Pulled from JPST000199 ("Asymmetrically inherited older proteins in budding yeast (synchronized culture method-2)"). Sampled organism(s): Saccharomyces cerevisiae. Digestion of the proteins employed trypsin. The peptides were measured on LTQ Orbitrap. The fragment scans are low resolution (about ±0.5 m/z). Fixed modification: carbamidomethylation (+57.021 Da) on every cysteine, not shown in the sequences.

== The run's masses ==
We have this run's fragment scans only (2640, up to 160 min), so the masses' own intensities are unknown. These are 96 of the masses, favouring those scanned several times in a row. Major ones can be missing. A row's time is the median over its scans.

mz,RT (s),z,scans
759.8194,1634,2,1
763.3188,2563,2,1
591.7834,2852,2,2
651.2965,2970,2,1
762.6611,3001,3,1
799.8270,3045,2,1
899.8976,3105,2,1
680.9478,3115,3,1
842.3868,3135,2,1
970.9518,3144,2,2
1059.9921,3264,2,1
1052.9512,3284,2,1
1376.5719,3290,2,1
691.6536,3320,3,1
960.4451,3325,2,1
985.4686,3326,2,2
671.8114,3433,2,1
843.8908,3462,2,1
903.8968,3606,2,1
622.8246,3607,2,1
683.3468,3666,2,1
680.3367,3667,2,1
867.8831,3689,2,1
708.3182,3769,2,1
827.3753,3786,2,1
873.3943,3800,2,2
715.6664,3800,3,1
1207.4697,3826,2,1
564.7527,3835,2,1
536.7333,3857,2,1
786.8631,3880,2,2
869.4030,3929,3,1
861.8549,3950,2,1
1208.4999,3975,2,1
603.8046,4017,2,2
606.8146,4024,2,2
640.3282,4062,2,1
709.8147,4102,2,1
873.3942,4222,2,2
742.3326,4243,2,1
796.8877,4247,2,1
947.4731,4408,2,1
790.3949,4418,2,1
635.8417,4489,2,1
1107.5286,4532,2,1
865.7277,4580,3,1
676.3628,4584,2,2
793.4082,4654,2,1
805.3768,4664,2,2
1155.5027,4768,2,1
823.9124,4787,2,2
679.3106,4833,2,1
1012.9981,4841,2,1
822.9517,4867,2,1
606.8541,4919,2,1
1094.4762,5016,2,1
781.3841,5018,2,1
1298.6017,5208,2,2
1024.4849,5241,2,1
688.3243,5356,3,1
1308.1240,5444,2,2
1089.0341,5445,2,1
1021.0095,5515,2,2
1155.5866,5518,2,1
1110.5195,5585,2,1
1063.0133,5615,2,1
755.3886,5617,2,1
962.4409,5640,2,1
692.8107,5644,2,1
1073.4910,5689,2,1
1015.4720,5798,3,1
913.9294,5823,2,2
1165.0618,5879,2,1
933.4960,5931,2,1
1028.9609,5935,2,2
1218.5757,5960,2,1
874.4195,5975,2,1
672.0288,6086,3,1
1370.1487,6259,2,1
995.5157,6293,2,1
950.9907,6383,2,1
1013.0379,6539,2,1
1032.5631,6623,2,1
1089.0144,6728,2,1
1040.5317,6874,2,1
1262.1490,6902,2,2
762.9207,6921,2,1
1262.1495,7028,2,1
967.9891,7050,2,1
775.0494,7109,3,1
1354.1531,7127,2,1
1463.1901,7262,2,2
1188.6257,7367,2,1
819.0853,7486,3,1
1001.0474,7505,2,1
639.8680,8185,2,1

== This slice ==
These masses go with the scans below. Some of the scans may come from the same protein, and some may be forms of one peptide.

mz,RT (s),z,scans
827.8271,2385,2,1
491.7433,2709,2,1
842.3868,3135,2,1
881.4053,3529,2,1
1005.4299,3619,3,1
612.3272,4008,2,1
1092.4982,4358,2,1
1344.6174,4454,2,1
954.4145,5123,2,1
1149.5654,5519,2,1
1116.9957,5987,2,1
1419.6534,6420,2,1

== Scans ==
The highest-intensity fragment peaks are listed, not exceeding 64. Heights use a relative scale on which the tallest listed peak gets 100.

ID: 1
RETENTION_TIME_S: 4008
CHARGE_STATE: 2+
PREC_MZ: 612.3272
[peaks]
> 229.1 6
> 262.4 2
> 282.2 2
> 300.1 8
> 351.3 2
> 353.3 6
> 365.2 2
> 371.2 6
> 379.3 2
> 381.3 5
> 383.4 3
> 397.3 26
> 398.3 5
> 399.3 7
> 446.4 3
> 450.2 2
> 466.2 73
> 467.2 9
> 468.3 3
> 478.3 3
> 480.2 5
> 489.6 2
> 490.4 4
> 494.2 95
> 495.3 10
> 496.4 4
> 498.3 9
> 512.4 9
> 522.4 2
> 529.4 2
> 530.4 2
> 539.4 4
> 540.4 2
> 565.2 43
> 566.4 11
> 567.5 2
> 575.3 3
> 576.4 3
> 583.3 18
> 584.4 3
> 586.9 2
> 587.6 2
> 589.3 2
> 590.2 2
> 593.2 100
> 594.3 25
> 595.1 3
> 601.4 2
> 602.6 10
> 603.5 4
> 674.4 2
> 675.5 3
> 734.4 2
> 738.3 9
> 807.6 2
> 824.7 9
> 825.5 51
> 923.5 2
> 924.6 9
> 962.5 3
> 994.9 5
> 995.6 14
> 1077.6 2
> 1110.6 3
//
Peak identities:
* 496.4 = y4
* 738.3 = y6 +LE
* 825.5 = y7 +S
* 924.6 = y8 +V
* 995.6 = y9 +A
* 498.3 = y9++
* 1110.6 = y10 +D
* 229.1 = b2 +ID
* 300.1 = b3 +A
* 399.3 = b4 +V
* 478.3 = y4-H2O
* 282.2 = b3-H2O
* 381.3 = b4-H2O
* 371.2 = a4
What it could be:
  IDAVSLEEVDK[Label:13C(6)] [98%]

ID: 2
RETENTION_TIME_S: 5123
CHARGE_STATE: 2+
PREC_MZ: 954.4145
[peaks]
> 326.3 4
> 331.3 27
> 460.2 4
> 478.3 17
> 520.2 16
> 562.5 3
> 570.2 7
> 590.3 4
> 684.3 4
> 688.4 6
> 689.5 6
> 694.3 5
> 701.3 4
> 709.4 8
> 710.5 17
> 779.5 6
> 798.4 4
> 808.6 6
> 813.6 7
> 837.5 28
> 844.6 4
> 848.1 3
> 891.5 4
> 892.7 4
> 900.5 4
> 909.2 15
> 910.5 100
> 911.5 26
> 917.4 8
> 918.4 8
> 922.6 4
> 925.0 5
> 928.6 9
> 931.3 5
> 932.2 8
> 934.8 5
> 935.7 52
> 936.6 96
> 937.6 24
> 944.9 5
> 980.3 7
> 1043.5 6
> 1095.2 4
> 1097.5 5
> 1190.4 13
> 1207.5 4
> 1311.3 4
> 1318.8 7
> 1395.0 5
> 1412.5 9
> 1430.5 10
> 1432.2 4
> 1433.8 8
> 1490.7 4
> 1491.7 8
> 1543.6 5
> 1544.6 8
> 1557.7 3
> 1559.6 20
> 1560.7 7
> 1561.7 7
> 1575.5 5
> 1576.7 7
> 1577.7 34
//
Peak identities:
* 813.6 = y7
* 928.6 = y8 +D
* 1043.5 = y9 +D
* 1190.4 = y10 +F
* 1318.8 = y11 +Q
* 1433.8 = y12 +D
* 590.3 = b4
* 980.3 = b7 +QFD
* 910.5 = y8-H2O
* 701.3 = b5-NH3
* 1207.5 = b9-NH3
* 837.5 = a6
* 911.5 = y8-H2O isotope
What it could be:
  WCQDQFDDESLFPSK[Label:13C(6)] [99%]

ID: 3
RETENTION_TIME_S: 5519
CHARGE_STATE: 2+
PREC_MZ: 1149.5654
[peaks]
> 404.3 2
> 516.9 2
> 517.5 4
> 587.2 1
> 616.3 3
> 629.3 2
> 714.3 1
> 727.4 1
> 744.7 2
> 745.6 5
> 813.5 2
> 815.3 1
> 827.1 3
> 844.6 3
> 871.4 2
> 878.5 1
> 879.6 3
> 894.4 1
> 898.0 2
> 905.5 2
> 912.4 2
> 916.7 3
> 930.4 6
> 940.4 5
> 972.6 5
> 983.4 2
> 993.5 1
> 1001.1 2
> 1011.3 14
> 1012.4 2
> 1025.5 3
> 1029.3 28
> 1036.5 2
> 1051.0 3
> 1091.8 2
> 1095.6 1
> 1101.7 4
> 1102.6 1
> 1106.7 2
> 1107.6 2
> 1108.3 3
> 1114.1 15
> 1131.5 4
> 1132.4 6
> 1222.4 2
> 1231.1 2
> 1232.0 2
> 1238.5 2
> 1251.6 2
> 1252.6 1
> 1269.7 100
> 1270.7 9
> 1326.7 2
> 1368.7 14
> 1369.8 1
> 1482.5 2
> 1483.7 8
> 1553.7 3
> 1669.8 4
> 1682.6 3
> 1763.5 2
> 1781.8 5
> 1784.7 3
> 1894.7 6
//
Peak identities:
* 404.3 = y3 +NDR
* 616.3 = y5 +VI
* 745.6 = y6 +E
* 844.6 = y7 +V
* 972.6 = y8 +Q
* 1101.7 = y9 +E
* 1269.7 = y11 +PA
* 1368.7 = y12 +V
* 1483.7 = y13 +D
* 1669.8 = y14 +W
* 1784.7 = y15 +D
* 1001.1 = y17++ +SE
* 930.4 = b8
* 1029.3 = b9 +V
* 1553.7 = b14
* 1682.6 = b15 +E
* 1781.8 = b16 +V
* 1251.6 = y11-H2O
* 912.4 = b8-H2O
* 1011.3 = b9-H2O
* 1012.4 = b9-H2O isotope
* 1102.6 = y9 isotope
* 1270.7 = y11 isotope
* 1369.8 = y12 isotope
What it could be:
  LLASEDWDVPAEQVEVINDR [99%]

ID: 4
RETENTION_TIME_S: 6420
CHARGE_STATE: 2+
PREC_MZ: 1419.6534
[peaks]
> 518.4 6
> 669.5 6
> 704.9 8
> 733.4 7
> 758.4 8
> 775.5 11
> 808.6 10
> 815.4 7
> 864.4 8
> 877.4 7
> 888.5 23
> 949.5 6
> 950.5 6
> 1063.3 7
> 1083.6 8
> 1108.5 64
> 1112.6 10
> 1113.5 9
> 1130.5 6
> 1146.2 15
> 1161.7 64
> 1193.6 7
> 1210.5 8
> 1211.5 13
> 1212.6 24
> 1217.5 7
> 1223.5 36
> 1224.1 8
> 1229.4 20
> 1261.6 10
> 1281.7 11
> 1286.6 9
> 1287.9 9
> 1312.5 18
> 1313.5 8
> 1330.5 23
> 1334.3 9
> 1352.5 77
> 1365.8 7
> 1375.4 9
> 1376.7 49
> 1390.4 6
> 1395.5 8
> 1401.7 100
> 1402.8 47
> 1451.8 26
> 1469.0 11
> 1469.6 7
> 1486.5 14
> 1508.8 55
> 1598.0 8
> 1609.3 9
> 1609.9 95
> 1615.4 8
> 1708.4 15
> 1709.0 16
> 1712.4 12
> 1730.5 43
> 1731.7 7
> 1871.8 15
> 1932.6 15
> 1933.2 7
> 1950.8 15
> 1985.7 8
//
Peak identities:
* 518.4 = y4
* 775.5 = y6 +QE
* 888.5 = y7 +I
* 1108.5 = y9 +GY
* 1223.5 = y10 +D
* 1352.5 = y11 +E
* 1451.8 = y12 +V
* 1508.8 = y13 +G
* 1609.9 = y14 +T
* 1709.0 = y15 +V
* 1871.8 = y16 +Y
* 1985.7 = y17 +N
* 1146.2 = y20++ +FTG
* 1224.1 = y22++ +GV
* 1281.7 = y23++ +D
* 1130.5 = b10
* 1229.4 = b11 +V
* 1330.5 = b12 +T
* 1486.5 = b14 +GV
* 1730.5 = b16 +ED
* 1950.8 = b18 +GY
* 758.4 = y6-NH3
* 949.5 = b9-H2O
* 1211.5 = b11-H2O
* 1212.6 = b11-NH3
* 1312.5 = b12-H2O
* 1469.6 = b14-NH3
* 1932.6 = b18-H2O
* 1731.7 = b16 isotope
What it could be:
  FEDGVFTGNYVTGVEDGYIQELEEK [99%]

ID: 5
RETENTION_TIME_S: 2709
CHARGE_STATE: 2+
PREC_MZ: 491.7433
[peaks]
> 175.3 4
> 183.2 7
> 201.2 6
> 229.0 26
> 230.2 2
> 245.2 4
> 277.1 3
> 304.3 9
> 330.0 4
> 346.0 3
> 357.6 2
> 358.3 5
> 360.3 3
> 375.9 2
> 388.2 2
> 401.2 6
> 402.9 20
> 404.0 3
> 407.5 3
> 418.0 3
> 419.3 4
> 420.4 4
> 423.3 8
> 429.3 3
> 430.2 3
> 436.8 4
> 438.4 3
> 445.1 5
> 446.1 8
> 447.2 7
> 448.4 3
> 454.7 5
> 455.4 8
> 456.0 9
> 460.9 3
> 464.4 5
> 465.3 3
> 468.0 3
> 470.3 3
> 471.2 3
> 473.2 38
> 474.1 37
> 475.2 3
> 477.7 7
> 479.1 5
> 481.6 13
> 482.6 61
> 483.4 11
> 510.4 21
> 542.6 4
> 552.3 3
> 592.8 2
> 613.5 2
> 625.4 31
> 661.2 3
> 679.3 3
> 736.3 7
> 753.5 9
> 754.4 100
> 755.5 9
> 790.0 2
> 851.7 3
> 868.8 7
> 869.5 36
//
Peak identities:
* 423.3 = y3 +LER[Label:13C(6)]
* 510.4 = y4 +S
* 625.4 = y5 +D
* 754.4 = y6 +E
* 869.5 = y7 +D
* 229.0 = b2 +ID
* 358.3 = b3 +E
* 473.2 = b4 +D
* 304.3 = y5-H2O++
* 455.4 = b4-H2O
* 201.2 = a2
* 482.6 = precursor-H2O++
* 755.5 = y6 isotope
What it could be:
  IDEDSLER[Label:13C(6)] [99%]

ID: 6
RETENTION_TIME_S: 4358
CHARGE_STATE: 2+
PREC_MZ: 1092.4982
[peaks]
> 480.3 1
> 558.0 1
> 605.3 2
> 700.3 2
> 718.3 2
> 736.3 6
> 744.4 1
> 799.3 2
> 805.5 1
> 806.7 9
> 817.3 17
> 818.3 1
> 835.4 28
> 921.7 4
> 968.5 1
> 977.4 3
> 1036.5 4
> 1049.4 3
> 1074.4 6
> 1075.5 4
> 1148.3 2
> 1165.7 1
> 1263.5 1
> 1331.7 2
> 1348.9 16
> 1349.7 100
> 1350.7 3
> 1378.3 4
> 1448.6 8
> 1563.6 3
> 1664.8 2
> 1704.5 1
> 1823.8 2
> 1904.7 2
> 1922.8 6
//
Peak identities: no assignments
What it could be: unassigned

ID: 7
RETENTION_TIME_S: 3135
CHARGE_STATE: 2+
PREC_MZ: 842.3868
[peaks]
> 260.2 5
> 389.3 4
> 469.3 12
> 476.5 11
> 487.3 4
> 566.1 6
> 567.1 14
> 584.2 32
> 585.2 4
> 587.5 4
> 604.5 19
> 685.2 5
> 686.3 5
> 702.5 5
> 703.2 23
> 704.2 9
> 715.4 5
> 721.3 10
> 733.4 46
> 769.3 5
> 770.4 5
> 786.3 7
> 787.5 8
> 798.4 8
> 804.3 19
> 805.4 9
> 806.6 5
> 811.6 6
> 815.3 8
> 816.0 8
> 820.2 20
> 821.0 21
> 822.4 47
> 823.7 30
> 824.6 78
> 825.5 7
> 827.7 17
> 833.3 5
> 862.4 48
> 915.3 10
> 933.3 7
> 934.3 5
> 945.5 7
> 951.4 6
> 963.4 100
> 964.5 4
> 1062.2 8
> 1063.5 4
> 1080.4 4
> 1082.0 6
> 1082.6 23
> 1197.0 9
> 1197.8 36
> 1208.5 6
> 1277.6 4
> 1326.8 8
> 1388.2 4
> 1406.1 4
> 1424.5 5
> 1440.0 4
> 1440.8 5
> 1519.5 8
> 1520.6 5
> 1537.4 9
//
Peak identities:
* 1082.6 = y9
* 1197.8 = y10 +D
* 1326.8 = y11 +E
* 1440.8 = y12 +N
* 487.3 = b4
* 715.4 = b6 +DL
* 945.5 = b8 +TE
* 951.4 = y8-H2O
* 476.5 = y8-H2O++
* 469.3 = b4-H2O
* 584.2 = b5-H2O
* 798.4 = b7-H2O
* 721.3 = y6-H2O or y12++
* 833.3 = precursor-H2O++
What it could be:
  ENNEDLTEEQSEIK[Label:13C(6)] [99%]

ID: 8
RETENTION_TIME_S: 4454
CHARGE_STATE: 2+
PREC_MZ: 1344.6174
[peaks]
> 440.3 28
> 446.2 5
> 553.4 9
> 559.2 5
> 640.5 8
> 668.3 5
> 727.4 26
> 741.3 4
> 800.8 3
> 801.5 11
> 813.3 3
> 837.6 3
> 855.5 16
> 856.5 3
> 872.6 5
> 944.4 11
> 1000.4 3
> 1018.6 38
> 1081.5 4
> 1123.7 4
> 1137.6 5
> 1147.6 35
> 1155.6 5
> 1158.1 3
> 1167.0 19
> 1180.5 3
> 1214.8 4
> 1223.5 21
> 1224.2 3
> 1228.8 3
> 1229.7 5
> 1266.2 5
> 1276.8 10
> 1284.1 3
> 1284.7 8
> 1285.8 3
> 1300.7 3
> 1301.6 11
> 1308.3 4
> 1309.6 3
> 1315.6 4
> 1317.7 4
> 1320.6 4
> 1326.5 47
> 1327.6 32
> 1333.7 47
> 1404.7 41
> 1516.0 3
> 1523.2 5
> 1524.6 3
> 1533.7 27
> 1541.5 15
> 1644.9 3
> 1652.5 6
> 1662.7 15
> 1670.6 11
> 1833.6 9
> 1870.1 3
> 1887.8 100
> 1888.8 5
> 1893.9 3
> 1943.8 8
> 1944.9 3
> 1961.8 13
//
Peak identities:
* 440.3 = y4
* 553.4 = y5 +L
* 640.5 = y6 +S
* 727.4 = y7 +S
* 855.5 = y8 +Q
* 1018.6 = y9 +Y
* 1147.6 = y10 +E
* 1276.8 = y11 +E
* 1333.7 = y12 +G
* 1404.7 = y13 +A
* 1533.7 = y14 +E
* 1662.7 = y15 +E
* 1887.8 = y17 +PQ
* 944.4 = y17++
* 1123.7 = y20++ +NED
* 1167.0 = y21++ +S
* 1223.5 = y22++ +L
* 801.5 = b7
* 1155.6 = b10 +PQE
* 1284.7 = b11 +E
* 1541.5 = b14 +AGE
* 1670.6 = b15 +E
* 1833.6 = b16 +Y
* 1961.8 = b17 +Q
* 837.6 = y8-H2O
* 1000.4 = y9-H2O
* 1315.6 = y12-H2O
* 1644.9 = y15-H2O
* 1158.1 = y21-H2O++
* 668.3 = b6-H2O
* 1137.6 = b10-H2O
* 1524.6 = b14-NH3
* 1943.8 = b17-H2O
* 856.5 = y8 isotope
* 1285.8 = b11 isotope
* 1888.8 = y17 isotope
What it could be:
  EILSNEDPQEEAGEEYQSSLPAPR [99%]

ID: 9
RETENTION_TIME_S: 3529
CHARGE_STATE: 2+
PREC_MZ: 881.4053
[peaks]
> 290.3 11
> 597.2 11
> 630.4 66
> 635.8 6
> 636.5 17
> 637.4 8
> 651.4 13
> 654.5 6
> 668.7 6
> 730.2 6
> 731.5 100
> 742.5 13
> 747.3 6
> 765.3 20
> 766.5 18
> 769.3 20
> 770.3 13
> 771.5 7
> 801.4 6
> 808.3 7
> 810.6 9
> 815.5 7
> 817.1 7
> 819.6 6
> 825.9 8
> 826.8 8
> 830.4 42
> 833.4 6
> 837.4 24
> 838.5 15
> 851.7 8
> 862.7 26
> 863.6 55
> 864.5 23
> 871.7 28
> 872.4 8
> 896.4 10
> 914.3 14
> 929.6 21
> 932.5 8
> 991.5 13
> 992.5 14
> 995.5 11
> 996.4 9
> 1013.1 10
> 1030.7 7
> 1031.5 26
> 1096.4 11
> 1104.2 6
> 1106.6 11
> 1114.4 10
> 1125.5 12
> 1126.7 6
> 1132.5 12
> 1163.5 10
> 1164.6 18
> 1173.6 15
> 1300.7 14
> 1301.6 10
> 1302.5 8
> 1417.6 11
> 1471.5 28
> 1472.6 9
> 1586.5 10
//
Peak identities:
* 630.4 = y6
* 731.5 = y7 +T
* 830.4 = y8 +V
* 929.6 = y9 +V
* 1173.6 = y11 +DE
* 1417.6 = y13 +DE
* 833.4 = b8
* 932.5 = b9 +V
* 1031.5 = b10 +V
* 1132.5 = b11 +T
* 1300.7 = b13 +PA
* 815.5 = b8-H2O
* 872.4 = precursor-H2O++
* 1301.6 = b13 isotope
What it could be:
  SSGIDEDEVVTPAEDAK [99%]

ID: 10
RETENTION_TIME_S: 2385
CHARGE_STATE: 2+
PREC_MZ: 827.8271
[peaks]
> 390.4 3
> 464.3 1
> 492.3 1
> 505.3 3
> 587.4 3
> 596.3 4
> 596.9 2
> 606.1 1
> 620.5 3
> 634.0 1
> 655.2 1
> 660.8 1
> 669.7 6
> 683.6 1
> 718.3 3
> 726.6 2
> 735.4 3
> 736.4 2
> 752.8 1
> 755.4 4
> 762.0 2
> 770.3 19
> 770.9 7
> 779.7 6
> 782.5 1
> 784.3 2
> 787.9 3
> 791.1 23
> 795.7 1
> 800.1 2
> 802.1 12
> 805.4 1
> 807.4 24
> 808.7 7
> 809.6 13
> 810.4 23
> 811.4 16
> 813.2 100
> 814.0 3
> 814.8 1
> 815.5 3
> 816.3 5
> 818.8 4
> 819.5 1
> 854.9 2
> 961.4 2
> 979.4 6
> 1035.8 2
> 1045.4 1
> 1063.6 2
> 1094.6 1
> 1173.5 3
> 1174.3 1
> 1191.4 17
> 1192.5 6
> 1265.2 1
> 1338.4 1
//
Peak identities:
* 390.4 = y3 +SRK
* 505.3 = y4 +D
* 620.5 = y5 +D
* 735.4 = y6 +D
* 979.4 = y8 +ED
* 1191.4 = y10 +PD
* 596.3 = y10++
* 770.3 = y13++ +SNF
* 718.3 = y6-NH3
* 1173.5 = y10-H2O
* 587.4 = y10-H2O++
* 818.8 = precursor-H2O++
* 736.4 = y6 isotope
* 1192.5 = y10 isotope
What it could be:
  DSNFPDEDDDDSRK [99%]

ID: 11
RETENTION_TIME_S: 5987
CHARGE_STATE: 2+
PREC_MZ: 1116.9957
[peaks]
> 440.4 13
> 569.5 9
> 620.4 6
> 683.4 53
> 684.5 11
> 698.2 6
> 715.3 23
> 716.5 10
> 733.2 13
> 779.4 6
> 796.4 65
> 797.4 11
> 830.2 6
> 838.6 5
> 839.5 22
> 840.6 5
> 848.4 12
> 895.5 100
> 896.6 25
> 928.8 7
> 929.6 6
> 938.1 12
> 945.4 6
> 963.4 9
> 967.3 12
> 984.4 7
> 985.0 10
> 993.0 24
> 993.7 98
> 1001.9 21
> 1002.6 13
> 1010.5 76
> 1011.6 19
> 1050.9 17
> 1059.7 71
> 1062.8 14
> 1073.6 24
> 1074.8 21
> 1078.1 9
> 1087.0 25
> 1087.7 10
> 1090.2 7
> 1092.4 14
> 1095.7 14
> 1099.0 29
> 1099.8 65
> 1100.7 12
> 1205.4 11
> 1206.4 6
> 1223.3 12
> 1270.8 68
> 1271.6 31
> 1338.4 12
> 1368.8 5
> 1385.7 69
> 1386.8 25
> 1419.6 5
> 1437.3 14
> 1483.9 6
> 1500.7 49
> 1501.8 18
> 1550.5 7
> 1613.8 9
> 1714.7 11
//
Peak identities:
* 440.4 = y3 +QHR
* 569.5 = y4 +E
* 683.4 = y5 +N
* 796.4 = y6 +I
* 895.5 = y7 +V
* 1010.5 = y8 +D
* 1270.8 = y10 +FI
* 1385.7 = y11 +D
* 1500.7 = y12 +D
* 1613.8 = y13 +I
* 938.1 = y15++ +CT
* 1059.7 = y17++ +DQ
* 620.4 = b5
* 733.2 = b6 +I
* 848.4 = b7 +D
* 963.4 = b8 +D
* 1338.4 = b11 +FID
* 779.4 = y6-NH3
* 1368.8 = y11-NH3
* 993.0 = y16-H2O++
* 715.3 = b6-H2O
* 830.2 = b7-H2O
* 945.4 = b8-H2O
* 1092.4 = b9-H2O
* 1419.6 = b12-H2O
* 684.5 = y5 isotope
* 716.5 = b6-H2O isotope
* 797.4 = y6 isotope
* 896.6 = y7 isotope
* 1011.6 = y8 isotope
* 1271.6 = y10 isotope
* 1386.8 = y11 isotope
* 1501.8 = y12 isotope
What it could be:
  DDQCTIDDFIDVINEQHR [99%]

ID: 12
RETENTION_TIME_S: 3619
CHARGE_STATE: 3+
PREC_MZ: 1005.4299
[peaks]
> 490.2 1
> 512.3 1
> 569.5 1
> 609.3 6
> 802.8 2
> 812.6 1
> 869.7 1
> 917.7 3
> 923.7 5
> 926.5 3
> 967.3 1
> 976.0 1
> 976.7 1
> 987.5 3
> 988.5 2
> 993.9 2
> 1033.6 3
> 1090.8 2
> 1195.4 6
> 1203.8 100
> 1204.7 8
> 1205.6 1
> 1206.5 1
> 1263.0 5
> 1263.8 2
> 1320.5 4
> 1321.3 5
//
Peak identities:
* 1321.3 = y22++
* 1263.0 = b22++
What it could be:
  NSGDDTSMLFQDDESDQKVPWEEDVK [60%]

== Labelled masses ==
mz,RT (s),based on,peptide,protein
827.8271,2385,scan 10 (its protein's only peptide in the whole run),DSNFPDEDDDDSRK,SKP1 (rests on one peptide)
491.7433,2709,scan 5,IDEDSLER[Label:13C(6)],SEC26
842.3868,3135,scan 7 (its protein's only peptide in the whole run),ENNEDLTEEQSEIK[Label:13C(6)],MGE1 (rests on one peptide)
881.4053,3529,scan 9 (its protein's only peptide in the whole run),SSGIDEDEVVTPAEDAK,CUE5 (rests on one peptide)
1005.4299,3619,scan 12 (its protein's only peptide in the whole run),NSGDDTSMLFQDDESDQKVPWEEDVK (uncertain),"SEC16, if the peptide is right (rests on one peptide)"
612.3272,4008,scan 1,IDAVSLEEVDK[Label:13C(6)],RBG2
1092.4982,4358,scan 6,unknown,-
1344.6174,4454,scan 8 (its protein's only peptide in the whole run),EILSNEDPQEEAGEEYQSSLPAPR,HAT2 (rests on one peptide)
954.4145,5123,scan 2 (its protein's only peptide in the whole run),WCQDQFDDESLFPSK[Label:13C(6)],MOB1 (rests on one peptide)
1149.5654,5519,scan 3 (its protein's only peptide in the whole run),LLASEDWDVPAEQVEVINDR,PCM1 (rests on one peptide)
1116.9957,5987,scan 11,DDQCTIDDFIDVINEQHR,RBG2
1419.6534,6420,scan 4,FEDGVFTGNYVTGVEDGYIQELEEK,ADE4

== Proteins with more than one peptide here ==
- Scans 1 and 11: 2 peptides of Ribosome-interacting GTPase 2 (RBG2, P53295). These scans cover residues 223-240 and 252-262 of its 368 residues.